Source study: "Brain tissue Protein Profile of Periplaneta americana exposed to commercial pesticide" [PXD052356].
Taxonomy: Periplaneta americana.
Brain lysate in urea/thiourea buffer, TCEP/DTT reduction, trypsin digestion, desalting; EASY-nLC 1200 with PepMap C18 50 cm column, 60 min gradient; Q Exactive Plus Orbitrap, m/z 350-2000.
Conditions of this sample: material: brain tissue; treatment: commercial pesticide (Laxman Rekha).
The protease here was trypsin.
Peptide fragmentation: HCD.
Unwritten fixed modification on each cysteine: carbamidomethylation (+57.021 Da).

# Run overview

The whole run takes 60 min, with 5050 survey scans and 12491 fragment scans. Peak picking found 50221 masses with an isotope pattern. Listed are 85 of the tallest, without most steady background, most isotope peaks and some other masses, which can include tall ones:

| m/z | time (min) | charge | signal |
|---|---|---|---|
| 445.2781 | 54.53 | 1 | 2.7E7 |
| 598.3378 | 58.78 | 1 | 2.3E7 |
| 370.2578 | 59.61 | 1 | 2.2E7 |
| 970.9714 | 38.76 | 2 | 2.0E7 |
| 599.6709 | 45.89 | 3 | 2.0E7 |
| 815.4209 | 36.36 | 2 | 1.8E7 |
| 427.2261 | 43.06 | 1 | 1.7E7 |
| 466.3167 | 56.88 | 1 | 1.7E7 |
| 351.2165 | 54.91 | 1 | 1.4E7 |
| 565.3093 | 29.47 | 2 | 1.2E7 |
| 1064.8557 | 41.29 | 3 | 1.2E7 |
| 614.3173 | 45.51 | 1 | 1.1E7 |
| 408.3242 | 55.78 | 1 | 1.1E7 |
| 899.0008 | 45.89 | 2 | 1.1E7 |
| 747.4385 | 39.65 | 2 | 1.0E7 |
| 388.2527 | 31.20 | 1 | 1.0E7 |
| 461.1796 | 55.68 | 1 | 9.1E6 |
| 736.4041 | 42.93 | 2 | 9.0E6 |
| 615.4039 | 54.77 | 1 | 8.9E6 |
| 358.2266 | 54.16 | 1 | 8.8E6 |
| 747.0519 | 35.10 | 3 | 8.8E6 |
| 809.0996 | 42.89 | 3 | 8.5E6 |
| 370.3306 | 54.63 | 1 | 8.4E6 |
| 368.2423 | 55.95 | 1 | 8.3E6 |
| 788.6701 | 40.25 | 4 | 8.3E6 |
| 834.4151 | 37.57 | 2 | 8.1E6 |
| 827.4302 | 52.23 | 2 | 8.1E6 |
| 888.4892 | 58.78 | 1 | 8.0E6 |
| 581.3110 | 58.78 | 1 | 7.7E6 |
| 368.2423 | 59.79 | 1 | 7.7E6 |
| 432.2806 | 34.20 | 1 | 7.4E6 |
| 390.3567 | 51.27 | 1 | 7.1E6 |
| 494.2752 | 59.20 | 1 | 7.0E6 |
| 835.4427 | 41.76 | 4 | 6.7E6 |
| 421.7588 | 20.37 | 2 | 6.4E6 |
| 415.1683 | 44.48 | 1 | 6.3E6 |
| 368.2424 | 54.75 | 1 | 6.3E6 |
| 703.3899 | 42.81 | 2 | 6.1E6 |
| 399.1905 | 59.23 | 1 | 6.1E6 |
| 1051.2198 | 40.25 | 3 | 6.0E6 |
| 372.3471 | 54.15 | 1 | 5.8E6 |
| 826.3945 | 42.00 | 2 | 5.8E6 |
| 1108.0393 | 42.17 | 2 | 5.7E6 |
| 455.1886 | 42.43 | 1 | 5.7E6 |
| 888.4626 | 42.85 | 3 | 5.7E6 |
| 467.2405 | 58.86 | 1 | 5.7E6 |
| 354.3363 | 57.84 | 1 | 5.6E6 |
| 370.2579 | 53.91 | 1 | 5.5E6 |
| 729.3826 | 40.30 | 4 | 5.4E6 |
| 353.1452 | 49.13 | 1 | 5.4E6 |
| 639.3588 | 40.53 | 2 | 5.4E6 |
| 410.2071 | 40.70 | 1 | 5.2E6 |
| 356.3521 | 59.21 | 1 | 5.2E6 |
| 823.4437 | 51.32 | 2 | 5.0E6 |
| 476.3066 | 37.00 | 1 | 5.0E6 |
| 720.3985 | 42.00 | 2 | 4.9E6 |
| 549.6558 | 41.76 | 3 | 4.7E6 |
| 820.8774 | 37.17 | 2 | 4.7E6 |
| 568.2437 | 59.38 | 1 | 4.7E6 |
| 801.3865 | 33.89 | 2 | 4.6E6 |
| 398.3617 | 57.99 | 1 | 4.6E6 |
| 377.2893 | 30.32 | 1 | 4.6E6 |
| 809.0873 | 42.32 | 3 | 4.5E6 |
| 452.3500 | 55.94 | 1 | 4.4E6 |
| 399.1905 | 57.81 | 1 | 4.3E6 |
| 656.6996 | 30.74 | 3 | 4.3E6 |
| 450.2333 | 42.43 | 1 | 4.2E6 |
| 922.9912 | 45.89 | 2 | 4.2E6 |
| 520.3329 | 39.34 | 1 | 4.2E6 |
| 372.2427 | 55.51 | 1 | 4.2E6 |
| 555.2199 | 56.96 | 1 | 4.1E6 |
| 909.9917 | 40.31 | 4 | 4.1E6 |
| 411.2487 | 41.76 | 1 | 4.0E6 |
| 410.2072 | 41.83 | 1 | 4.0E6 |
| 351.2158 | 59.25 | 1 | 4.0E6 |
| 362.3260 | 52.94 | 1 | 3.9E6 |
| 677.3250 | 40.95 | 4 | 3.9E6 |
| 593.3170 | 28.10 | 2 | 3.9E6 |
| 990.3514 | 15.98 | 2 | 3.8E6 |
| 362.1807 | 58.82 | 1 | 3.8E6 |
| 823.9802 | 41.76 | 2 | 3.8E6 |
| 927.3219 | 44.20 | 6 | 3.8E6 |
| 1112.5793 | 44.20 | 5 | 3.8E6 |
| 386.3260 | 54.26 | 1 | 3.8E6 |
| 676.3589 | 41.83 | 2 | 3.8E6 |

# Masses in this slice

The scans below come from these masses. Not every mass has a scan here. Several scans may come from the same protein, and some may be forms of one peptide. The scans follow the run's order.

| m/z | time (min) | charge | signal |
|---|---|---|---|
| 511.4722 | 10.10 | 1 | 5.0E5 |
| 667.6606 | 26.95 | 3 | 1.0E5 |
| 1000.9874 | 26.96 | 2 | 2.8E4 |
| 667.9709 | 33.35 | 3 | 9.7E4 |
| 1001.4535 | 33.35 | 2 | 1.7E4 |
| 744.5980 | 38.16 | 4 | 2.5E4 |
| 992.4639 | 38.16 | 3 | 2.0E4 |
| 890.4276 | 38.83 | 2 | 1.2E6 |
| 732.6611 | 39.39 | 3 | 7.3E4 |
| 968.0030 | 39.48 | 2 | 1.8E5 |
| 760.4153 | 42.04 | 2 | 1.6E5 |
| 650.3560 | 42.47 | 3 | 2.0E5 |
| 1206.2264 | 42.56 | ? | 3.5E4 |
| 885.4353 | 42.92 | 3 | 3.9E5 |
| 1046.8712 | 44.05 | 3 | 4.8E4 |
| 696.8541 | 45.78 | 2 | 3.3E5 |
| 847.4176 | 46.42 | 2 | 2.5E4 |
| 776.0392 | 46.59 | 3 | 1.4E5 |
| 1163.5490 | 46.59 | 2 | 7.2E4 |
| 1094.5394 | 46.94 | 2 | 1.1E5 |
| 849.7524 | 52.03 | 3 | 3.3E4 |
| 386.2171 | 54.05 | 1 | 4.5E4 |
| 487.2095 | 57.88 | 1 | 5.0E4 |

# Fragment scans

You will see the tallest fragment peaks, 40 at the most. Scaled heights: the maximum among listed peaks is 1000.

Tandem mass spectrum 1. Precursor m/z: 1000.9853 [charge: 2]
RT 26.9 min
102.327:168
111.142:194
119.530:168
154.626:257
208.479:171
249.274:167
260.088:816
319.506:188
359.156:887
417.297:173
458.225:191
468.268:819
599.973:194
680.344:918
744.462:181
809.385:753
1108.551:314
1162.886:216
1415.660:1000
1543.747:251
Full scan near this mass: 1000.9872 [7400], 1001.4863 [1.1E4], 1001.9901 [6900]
Top hit: SGDVVQGSYSLVEPDGHVR
Conf.: fairly confident
Also possible: none
Source protein: Larval cuticle protein A2B (ANN_13469, A0ABQ8TJY4)
Identified fragments: 260.088 = b3, 359.156 = b4, 458.225 = b5, 468.268 = y4, 680.344 = y6, 809.385 = y7, 1543.747 = y14

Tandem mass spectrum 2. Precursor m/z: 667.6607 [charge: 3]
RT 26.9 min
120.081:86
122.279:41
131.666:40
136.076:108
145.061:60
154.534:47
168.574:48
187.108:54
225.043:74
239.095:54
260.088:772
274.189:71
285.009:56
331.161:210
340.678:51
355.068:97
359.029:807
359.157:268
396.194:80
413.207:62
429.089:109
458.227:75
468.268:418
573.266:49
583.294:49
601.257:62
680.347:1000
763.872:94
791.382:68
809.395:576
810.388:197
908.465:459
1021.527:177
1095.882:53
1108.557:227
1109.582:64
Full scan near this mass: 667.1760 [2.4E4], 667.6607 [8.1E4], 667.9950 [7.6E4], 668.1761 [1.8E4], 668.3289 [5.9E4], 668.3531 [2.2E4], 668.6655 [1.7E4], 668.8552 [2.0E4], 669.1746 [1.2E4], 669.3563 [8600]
The same neutral mass as scan 1, at another charge and at about the same time. Recurring here: scan 1's b3, b4, b5, y4, y6 and y7.
Top hit: SGDVVQGSYSLVEPDGHVR
Conf.: confident
Also possible: none
Source protein: Larval cuticle protein A2B (ANN_13469, A0ABQ8TJY4)
Identified fragments: 136.076 = immonium Y, 145.061 = b2, 260.088 = b3, 274.189 = y2, 331.161 = a4, 340.678 = y6++, 359.157 = b4, 396.194 = y7-H2O++, 458.227 = b5, 468.268 = y4, 583.294 = y5, 680.347 = y6, 763.872 = y14-NH3++, 791.382 = y7-H2O, 809.395 = y7, 908.465 = y8, 1021.527 = y9, 1108.557 = y10

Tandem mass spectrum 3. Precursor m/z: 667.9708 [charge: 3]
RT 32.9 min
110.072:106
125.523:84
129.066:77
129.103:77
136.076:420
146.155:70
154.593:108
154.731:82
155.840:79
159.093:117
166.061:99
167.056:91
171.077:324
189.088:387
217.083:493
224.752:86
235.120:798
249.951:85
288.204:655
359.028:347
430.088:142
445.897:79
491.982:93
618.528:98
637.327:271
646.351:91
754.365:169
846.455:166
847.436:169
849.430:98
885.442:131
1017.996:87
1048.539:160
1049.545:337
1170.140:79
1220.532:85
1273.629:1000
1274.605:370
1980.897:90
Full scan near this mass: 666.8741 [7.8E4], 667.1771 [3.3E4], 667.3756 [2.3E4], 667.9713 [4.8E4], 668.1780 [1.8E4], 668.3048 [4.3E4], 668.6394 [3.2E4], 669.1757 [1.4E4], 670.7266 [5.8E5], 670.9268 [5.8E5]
Top hit: TDYDPHPQYTFAYDIR
Conf.: fairly confident
Also possible: none
Source protein: Larval cuticle protein A2B (ANN_13469, A0ABQ8TJY4)
Identified fragments: 110.072 = immonium H, 136.076 = immonium Y, 189.088 = a2, 217.083 = b2, 235.120 = int. PH, 288.204 = y2, 637.327 = y5, 754.365 = y12++, 885.442 = y7, 1273.629 = y10

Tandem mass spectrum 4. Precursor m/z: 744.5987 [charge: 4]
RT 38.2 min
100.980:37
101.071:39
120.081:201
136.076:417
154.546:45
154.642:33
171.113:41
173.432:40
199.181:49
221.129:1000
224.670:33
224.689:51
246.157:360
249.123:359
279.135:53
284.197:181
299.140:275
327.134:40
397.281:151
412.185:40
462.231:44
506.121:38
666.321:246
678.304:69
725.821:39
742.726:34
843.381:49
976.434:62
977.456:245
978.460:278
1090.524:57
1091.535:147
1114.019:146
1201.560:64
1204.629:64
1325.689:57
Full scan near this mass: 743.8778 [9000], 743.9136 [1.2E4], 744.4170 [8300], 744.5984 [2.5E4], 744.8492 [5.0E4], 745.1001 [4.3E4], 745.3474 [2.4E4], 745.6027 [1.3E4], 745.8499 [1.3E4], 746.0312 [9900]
Top hit: TFYYSSPTWENHHLLFTNAGFTDAR
Conf.: fairly confident
Also possible: none
Source protein: Aspartate aminotransferase (ANN_02127, A0ABQ8TWJ5)
Identified fragments: 120.081 = immonium F, 136.076 = immonium Y, 221.129 = a2, 246.157 = y2, 249.123 = b2, 299.140 = int. YY-CO, 327.134 = int. YY, 412.185 = b3, 462.231 = y4, 666.321 = y6, 1114.019 = y19++, 1325.689 = y12

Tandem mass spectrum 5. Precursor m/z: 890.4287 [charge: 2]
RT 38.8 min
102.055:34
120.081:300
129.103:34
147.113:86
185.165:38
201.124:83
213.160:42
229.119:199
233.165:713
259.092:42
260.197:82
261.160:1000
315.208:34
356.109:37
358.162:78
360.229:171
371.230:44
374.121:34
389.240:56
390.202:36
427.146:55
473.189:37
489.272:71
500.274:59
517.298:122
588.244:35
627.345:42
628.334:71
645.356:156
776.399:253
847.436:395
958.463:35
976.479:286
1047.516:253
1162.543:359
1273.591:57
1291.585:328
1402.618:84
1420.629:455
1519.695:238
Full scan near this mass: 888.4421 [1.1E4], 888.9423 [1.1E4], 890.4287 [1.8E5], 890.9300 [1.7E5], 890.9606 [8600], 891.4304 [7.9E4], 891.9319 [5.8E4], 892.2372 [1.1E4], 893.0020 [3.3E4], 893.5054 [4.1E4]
Top hit: FLVEEDAEAMQQELK
Conf.: confident
Also possible: none
Source protein: Per a 6 allergen (Q1M0Y3)
Identified fragments: 102.055 = immonium E, 120.081 = immonium F, 129.103 = y1-H2O, 147.113 = y1, 185.165 = int. LV-CO, 201.124 = int. VE-CO, 213.160 = int. LV, 229.119 = int. VE, 233.165 = a2, 259.092 = int. EE, 260.197 = y2, 261.160 = b2, 356.109 = int. EED-H2O, 358.162 = int. VEE, 360.229 = b3, 371.230 = y3-H2O, 374.121 = int. EED, 389.240 = y3, 473.189 = int. VEED, 489.272 = b4, 500.274 = y4-NH3, 517.298 = y4, 627.345 = y5-H2O, 628.334 = y5-NH3, 645.356 = y5, 776.399 = y6, 847.436 = y7, 958.463 = y8-H2O, 976.479 = y8, 1047.516 = y9, 1162.543 = y10, 1291.585 = y11, 1402.618 = y12-H2O, 1420.629 = y12, 1519.695 = y13

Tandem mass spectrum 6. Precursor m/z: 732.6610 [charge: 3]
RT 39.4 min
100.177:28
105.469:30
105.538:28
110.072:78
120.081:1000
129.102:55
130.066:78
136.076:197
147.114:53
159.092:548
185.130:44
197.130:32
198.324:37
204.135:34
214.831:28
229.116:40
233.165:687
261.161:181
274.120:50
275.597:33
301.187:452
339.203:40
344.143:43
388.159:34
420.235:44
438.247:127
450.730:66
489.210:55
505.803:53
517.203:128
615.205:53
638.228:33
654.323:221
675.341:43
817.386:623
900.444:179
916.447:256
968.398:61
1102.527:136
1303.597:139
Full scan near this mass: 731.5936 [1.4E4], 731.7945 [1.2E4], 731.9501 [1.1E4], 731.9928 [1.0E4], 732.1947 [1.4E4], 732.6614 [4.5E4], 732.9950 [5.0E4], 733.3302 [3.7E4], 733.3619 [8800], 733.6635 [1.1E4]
Top hit: FLDDSWESNWVYSEHPGK
Conf.: confident
Also possible: none
Source protein: Calreticulin (ANN_07832, A0ABQ8SZP5)
Identified fragments: 110.072 = immonium H, 120.081 = immonium F, 129.102 = y1-H2O, 136.076 = immonium Y, 147.114 = y1, 159.092 = immonium W, 204.135 = y2, 233.165 = a2, 261.161 = b2, 274.120 = int. SW, 301.187 = y3, 344.143 = int. LDD, 388.159 = int. SNW, 420.235 = y4-H2O, 438.247 = y4, 517.203 = int. WESN, 654.323 = y6, 817.386 = y7, 916.447 = y8, 968.398 = y16++, 1102.527 = y9, 1303.597 = y11

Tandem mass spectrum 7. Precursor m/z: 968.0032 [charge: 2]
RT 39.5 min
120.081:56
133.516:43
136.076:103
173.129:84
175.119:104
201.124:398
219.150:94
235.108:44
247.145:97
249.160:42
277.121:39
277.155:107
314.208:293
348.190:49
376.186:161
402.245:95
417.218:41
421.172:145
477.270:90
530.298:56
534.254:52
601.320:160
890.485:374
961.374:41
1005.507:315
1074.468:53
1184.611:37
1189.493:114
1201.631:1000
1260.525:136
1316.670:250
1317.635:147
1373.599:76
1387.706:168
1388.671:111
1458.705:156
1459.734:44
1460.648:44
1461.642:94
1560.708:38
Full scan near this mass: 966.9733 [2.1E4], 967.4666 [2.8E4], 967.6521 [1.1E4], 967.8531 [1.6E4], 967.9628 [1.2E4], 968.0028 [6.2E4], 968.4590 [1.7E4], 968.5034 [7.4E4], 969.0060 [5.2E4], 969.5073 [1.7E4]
Top hit: TVLYAADPVN[Deamidated]GFNAVVQR
Conf.: confident
Also possible: none
Source protein: Larval cuticle protein A2B (ANN_13469, A0ABQ8TJY4)
Identified fragments: 120.081 = immonium F, 136.076 = immonium Y, 173.129 = a2, 175.119 = y1, 201.124 = b2, 235.108 = int. YA, 249.160 = int. LY-CO, 277.155 = int. LY, 314.208 = b3, 348.190 = int. LYA, 402.245 = y3, 421.172 = int. YAAD, 477.270 = b4, 530.298 = b5-H2O, 601.320 = y11++, 890.485 = y8, 1005.507 = y9, 1184.611 = y11-NH3, 1201.631 = y11, 1316.670 = y12, 1387.706 = y13

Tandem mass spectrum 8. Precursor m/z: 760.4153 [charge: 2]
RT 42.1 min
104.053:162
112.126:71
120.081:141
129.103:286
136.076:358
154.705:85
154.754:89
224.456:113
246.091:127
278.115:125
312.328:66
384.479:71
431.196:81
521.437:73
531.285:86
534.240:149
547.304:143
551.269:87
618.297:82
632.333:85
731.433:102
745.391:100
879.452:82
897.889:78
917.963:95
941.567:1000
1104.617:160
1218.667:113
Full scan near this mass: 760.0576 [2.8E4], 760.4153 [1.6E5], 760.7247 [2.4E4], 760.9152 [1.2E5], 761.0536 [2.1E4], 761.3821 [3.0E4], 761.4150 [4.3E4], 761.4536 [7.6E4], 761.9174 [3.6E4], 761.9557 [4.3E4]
Top hit: LGMNYPLAIALDTK
Conf.: fairly confident
Also possible: none
Source protein: Pyruvate kinase (ANN_01677, A0ABQ8TX45)
Identified fragments: 104.053 = immonium M, 129.103 = y1-H2O, 136.076 = immonium Y, 246.091 = int. MN, 278.115 = int. NY, 547.304 = y5, 731.433 = y7, 941.567 = y9, 1104.617 = y10, 1218.667 = y11

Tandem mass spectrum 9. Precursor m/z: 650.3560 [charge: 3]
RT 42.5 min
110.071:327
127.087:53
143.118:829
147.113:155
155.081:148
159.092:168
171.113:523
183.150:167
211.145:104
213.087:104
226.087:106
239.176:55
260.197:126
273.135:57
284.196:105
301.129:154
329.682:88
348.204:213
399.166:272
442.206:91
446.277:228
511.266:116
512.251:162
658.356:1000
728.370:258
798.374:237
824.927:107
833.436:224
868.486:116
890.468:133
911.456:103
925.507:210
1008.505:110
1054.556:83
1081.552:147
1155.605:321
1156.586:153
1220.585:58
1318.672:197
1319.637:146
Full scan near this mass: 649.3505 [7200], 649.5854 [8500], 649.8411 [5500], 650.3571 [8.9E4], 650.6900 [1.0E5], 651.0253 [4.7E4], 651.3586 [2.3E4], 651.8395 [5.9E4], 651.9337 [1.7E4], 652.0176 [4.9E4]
Top hit: GLLPLHYTEGPLPDWLK
Conf.: confident
Also possible: none
Source protein: Pyruvate kinase (ANN_01677, A0ABQ8TX45)
Identified fragments: 110.071 = immonium H, 127.087 = int. GP-CO, 143.118 = a2, 147.113 = y1, 155.081 = int. GP, 159.092 = immonium W, 171.113 = b2, 183.150 = int. LP-CO, 211.145 = int. LP, 213.087 = int. PD, 260.197 = y2, 273.135 = int. HY-CO, 284.196 = b3, 301.129 = int. HY, 329.682 = y5++, 348.204 = int. PLH, 399.166 = int. PDW, 446.277 = y3, 511.266 = int. PLHY, 512.251 = int. LPDW, 658.356 = y5, 728.370 = y12++, 824.927 = y14-NH3++, 833.436 = y14++, 868.486 = y7, 925.507 = y8, 1054.556 = y9, 1155.605 = y10, 1318.672 = y11

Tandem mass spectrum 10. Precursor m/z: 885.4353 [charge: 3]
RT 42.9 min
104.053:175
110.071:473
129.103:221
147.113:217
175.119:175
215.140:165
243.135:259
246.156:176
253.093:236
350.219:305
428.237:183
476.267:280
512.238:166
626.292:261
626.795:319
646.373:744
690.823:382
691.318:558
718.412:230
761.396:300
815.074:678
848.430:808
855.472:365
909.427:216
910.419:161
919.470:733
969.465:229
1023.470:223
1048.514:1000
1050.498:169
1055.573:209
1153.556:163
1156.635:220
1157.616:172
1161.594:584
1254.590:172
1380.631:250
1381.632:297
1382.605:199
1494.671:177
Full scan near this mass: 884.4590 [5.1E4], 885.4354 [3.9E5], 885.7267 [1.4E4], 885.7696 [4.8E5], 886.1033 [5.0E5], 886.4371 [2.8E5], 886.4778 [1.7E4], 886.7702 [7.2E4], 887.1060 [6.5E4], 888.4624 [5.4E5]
Top hit: IENHQGMVNLDEIIEASDGIMVAR
Conf.: confident
Also possible: none
Source protein: Pyruvate kinase (ANN_01677, A0ABQ8TX45)
Identified fragments: 104.053 = immonium M, 110.071 = immonium H, 175.119 = y1, 215.140 = a2, 243.135 = b2, 246.156 = y2, 476.267 = y4, 512.238 = b9++, 626.292 = b11++, 626.795 = b11++ 13C, 646.373 = y6, 690.823 = b12++, 761.396 = y7, 848.430 = y8, 909.427 = b8, 919.470 = y9, 1023.470 = b9, 1048.514 = y10, 1161.594 = y11, 1380.631 = b12, 1381.632 = b12 13C
Probable co-eluting peptide: VIHDNFEIVEGLMTTVHAVTATQK/3 at m/z 885.13, with 147.113 = y1, 350.219 = b3, 718.412 = y7, 855.472 = y8, 1156.635 = y11

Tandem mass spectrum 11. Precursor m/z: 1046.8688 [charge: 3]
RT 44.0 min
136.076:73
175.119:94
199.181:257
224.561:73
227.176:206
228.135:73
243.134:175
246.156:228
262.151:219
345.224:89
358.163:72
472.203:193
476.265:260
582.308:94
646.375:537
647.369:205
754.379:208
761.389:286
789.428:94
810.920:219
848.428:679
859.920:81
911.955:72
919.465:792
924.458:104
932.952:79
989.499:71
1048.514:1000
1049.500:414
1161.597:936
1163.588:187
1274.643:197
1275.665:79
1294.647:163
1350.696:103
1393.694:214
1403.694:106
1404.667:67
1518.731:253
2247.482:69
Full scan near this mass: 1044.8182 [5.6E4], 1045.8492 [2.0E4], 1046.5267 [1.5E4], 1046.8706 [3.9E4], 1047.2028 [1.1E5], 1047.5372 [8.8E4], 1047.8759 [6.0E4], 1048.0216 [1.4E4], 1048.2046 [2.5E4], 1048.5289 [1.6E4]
Against scan 10, the neutral mass is about 484.30 Da heavier. Recurring here: that scan's y2, y4, y6, y7, y8, y9, y10 and y11. Shifted by that mass, divided by the ion's charge: that scan's b9++ to 754.379 (b13++ here), b12++ to 932.952 (b16++ here).
Top hit: IISK[Carbamyl]IENHQGMVNLDEIIEASDGIMVAR
Conf.: fairly confident
Also possible: none
Source protein: Pyruvate kinase (ANN_01677, A0ABQ8TX45)
Identified fragments: 175.119 = y1, 199.181 = a2, 227.176 = b2, 228.135 = int. NL, 243.134 = int. IE, 246.156 = y2, 345.224 = y3, 358.163 = int. LDE, 472.203 = int. NLDE, 476.265 = y4, 582.308 = b10++, 646.375 = y6, 754.379 = b13++, 761.389 = y7, 810.920 = b14++, 848.428 = y8, 859.920 = b15-NH3++, 919.465 = y9, 924.458 = b16-NH3++, 932.952 = b16++, 989.499 = b17++, 1048.514 = y10, 1161.597 = y11, 1294.647 = b11, 1403.694 = y13, 1404.667 = y25-NH3++, 1518.731 = y14

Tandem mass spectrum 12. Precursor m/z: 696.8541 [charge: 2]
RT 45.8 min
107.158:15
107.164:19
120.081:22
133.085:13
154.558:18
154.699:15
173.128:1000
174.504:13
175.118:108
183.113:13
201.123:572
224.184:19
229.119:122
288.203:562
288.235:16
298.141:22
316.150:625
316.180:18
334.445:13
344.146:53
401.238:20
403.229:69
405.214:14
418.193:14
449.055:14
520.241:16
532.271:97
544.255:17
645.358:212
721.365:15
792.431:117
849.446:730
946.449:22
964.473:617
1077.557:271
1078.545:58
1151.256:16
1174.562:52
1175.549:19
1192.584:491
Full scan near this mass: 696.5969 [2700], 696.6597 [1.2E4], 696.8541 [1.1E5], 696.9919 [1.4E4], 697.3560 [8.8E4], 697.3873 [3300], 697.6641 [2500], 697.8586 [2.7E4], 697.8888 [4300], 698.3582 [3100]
Top hit: SLDLDGFLEDLR
Conf.: confident
Also possible: none
Source protein: Aspartate aminotransferase (ANN_02127, A0ABQ8TWJ5)
Identified fragments: 120.081 = immonium F, 173.128 = a2, 175.118 = y1, 183.113 = b2-H2O, 201.123 = b2, 229.119 = int. LD, 288.203 = y2, 298.141 = b3-H2O, 316.150 = b3, 344.146 = int. DLD, 403.229 = y3, 532.271 = y4, 645.358 = y5, 792.431 = y6, 849.446 = y7, 964.473 = y8, 1077.557 = y9, 1175.549 = y10-NH3, 1192.584 = y10

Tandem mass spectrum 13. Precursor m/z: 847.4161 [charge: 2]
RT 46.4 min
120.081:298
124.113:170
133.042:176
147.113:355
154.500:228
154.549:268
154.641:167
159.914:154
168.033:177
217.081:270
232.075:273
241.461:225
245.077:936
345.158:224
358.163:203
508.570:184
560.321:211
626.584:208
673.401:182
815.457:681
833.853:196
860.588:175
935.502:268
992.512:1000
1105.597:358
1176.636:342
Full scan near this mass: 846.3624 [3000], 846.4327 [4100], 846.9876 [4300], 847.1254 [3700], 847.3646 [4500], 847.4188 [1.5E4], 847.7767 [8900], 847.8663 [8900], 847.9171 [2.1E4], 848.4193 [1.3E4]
Top hit: DEICALGFDLWQVK
Conf.: confident
Also possible: none
Source protein: Calreticulin (ANN_07832, A0ABQ8SZP5)
Identified fragments: 120.081 = immonium F, 133.042 = immonium C(cam), 147.113 = y1, 217.081 = a2, 232.075 = int. CA, 245.077 = b2, 345.158 = int. ICA, 358.163 = b3, 560.321 = y4, 673.401 = y5, 935.502 = y7, 992.512 = y8, 1105.597 = y9, 1176.636 = y10

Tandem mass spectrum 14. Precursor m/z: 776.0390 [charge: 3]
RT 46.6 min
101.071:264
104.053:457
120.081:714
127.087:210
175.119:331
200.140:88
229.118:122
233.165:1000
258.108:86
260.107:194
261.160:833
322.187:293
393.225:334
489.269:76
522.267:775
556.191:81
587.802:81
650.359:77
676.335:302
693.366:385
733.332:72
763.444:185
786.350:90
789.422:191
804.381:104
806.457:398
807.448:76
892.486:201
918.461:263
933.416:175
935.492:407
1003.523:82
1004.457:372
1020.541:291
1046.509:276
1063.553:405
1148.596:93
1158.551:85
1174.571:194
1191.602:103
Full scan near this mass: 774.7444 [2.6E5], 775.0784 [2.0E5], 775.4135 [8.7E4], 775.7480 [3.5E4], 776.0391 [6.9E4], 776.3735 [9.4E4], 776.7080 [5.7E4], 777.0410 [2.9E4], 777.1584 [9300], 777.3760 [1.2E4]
Compared with scan 5, the neutral mass is about 546.25 Da heavier. Shared peaks include that scan's b2 and b4. Shifted by that mass: that scan's y1 to 693.366 (y5 here), y2 to 806.457 (y6 here), y3 to 935.492 (y7 here), y4 to 1063.553 (y8 here), y5 to 1191.602 (y9 here).
Top hit: FLVEEDAEAMQQELK[Carbamyl]EAFR
Conf.: fairly confident
Also possible: none
Source protein: Per a 6 allergen (Q1M0Y3)
Identified fragments: 101.071 = immonium Q, 104.053 = immonium M, 120.081 = immonium F, 175.119 = y1, 229.118 = int. VE, 233.165 = a2, 258.108 = int. QE, 260.107 = int. MQ, 261.160 = b2, 322.187 = y2, 393.225 = y3, 489.269 = b4, 522.267 = y4, 587.802 = y9-NH3++, 676.335 = y5-NH3, 693.366 = y5, 733.332 = b6, 789.422 = y6-NH3, 804.381 = b7, 806.457 = y6, 918.461 = y7-NH3, 933.416 = b8, 935.492 = y7, 1004.457 = b9, 1046.509 = y8-NH3, 1063.553 = y8, 1174.571 = y9-NH3, 1191.602 = y9

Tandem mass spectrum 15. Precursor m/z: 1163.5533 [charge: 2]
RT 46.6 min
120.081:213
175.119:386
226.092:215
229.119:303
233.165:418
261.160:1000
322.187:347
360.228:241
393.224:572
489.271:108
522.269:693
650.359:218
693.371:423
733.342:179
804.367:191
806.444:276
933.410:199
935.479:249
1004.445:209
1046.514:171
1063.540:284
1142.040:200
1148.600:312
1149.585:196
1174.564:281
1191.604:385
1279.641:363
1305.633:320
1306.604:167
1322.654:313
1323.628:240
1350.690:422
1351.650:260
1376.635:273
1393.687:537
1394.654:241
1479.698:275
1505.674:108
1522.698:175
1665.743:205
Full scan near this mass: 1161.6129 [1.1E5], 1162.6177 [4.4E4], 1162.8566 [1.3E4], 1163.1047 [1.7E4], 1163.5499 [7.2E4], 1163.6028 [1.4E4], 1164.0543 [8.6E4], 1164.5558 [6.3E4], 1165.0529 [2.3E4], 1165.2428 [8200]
The same neutral mass as scan 14, at another charge and at about the same time. Shared peaks include that scan's y2, y3, y4, y5, y6, y7, y8 and y9.
Top hit: FLVEEDAEAMQQELK[Carbamyl]EAFR
Conf.: fairly confident
Also possible: none
Source protein: Per a 6 allergen (Q1M0Y3)
Identified fragments: 120.081 = immonium F, 175.119 = y1, 229.119 = int. VE, 233.165 = a2, 261.160 = b2, 322.187 = y2, 360.228 = b3, 393.224 = y3, 489.271 = b4, 522.269 = y4, 693.371 = y5, 733.342 = b6, 804.367 = b7, 806.444 = y6, 933.410 = b8, 935.479 = y7, 1004.445 = b9, 1046.514 = y8-NH3, 1063.540 = y8, 1174.564 = y9-NH3, 1191.604 = y9, 1305.633 = y10-NH3, 1322.654 = y10, 1393.687 = y11

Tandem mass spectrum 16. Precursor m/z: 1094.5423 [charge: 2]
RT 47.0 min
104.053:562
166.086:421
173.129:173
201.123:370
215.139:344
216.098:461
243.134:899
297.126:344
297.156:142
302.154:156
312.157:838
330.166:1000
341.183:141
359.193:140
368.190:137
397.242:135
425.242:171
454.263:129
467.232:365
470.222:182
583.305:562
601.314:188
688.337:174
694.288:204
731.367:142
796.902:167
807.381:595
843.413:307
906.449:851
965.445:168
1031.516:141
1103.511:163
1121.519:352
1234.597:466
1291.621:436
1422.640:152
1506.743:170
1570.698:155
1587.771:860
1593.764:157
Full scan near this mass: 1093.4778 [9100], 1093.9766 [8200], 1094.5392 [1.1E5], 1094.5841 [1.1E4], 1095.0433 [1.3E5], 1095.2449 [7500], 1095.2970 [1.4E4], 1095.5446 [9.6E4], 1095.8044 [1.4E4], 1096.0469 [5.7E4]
Top hit: LESLGTPGTWDHIVSQIGMF
Conf.: fairly confident
Also possible: none
Source protein: Aspartate aminotransferase (ANN_02127, A0ABQ8TWJ5)
Identified fragments: 104.053 = immonium M, 166.086 = y1, 173.129 = int. SL-CO, 201.123 = int. SL, 215.139 = a2, 216.098 = int. SQ, 243.134 = b2, 297.126 = y2, 302.154 = int. IGM, 312.157 = b3-H2O, 330.166 = b3, 359.193 = int. SLGT, 425.242 = b4-H2O, 467.232 = y4, 583.305 = b6-H2O, 601.314 = b6, 694.288 = int. PGTWDH, 1031.516 = y9, 1506.743 = b14, 1587.771 = y14, 1593.764 = b15

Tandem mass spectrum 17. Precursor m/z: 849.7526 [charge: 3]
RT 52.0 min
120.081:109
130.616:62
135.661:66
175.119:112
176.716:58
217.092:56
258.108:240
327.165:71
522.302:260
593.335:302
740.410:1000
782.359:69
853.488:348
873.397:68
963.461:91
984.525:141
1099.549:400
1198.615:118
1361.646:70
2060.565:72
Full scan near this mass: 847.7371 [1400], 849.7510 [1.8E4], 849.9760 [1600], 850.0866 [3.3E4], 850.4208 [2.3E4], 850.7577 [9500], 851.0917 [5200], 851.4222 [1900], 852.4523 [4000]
Top hit: DKSDLTFGVEQEVDMIFASFIR
Conf.: fairly confident
Also possible: none
Source protein: Pyruvate kinase (ANN_01677, A0ABQ8TX45)
Identified fragments: 120.081 = immonium F, 175.119 = y1, 258.108 = int. EQ, 522.302 = y4, 593.335 = y5, 740.410 = y6, 782.359 = b14++, 853.488 = y7, 963.461 = b9, 984.525 = y8, 1099.549 = y9, 1198.615 = y10

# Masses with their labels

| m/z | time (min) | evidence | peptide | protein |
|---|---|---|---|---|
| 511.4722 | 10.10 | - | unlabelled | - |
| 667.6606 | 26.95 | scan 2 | SGDVVQGSYSLVEPDGHVR | Larval cuticle protein A2B (A0ABQ8TJY4) |
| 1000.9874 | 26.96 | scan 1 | SGDVVQGSYSLVEPDGHVR | Larval cuticle protein A2B (A0ABQ8TJY4) |
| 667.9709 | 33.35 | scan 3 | TDYDPHPQYTFAYDIR | Larval cuticle protein A2B (A0ABQ8TJY4) |
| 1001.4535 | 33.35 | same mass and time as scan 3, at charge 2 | TDYDPHPQYTFAYDIR | Larval cuticle protein A2B (A0ABQ8TJY4) |
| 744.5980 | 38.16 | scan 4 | TFYYSSPTWENHHLLFTNAGFTDAR | Aspartate aminotransferase (A0ABQ8TWJ5) |
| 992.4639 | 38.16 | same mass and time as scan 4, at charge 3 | TFYYSSPTWENHHLLFTNAGFTDAR | Aspartate aminotransferase (A0ABQ8TWJ5) |
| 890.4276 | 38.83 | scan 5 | FLVEEDAEAMQQELK | Per a 6 allergen (Q1M0Y3) |
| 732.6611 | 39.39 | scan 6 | FLDDSWESNWVYSEHPGK | Calreticulin (A0ABQ8SZP5) |
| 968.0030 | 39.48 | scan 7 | TVLYAADPVN[Deamidated]GFNAVVQR | Larval cuticle protein A2B (A0ABQ8TJY4) |
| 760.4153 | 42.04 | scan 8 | LGMNYPLAIALDTK | Pyruvate kinase (A0ABQ8TX45) |
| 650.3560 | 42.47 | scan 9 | GLLPLHYTEGPLPDWLK | Pyruvate kinase (A0ABQ8TX45) |
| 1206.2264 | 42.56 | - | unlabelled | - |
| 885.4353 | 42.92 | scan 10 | IENHQGMVNLDEIIEASDGIMVAR | Pyruvate kinase (A0ABQ8TX45) |
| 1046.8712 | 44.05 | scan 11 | IISK[Carbamyl]IENHQGMVNLDEIIEASDGIMVAR | Pyruvate kinase (A0ABQ8TX45) |
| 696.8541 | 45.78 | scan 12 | SLDLDGFLEDLR | Aspartate aminotransferase (A0ABQ8TWJ5) |
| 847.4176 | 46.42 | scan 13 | DEICALGFDLWQVK | Calreticulin (A0ABQ8SZP5) |
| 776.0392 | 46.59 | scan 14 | FLVEEDAEAMQQELK[Carbamyl]EAFR | Per a 6 allergen (Q1M0Y3) |
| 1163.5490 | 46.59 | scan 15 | FLVEEDAEAMQQELK[Carbamyl]EAFR | Per a 6 allergen (Q1M0Y3) |
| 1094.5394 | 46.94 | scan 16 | LESLGTPGTWDHIVSQIGMF | Aspartate aminotransferase (A0ABQ8TWJ5) |
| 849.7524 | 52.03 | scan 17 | DKSDLTFGVEQEVDMIFASFIR | Pyruvate kinase (A0ABQ8TX45) |
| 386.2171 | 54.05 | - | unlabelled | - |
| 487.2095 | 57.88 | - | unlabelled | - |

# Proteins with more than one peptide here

- Scans 1, 2, 3 and 7: 3 peptides of Larval cuticle protein A2B (ANN_13469, A0ABQ8TJY4). These scans cover residues 43-58 and 73-109 of its 122 residues.
- Scans 4, 12 and 16: 3 peptides of Aspartate aminotransferase (ANN_02127, A0ABQ8TWJ5). These scans cover residues 126-150, 161-172 and 614-633 of its 692 residues.
- Scans 5, 14 and 15: 2 peptides of Per a 6 allergen (Q1M0Y3). These scans cover residues 75-93 of its 151 residues.
- Scans 6 and 13: 2 peptides of Calreticulin (ANN_07832, A0ABQ8SZP5). These scans cover residues 16-33 and 298-311 of its 402 residues.
- Scans 8, 9, 10, 11 and 17: 5 peptides of Pyruvate kinase (ANN_01677, A0ABQ8TX45). These scans cover residues 164-177, 287-308, 329-356 and 530-546 of its 610 residues.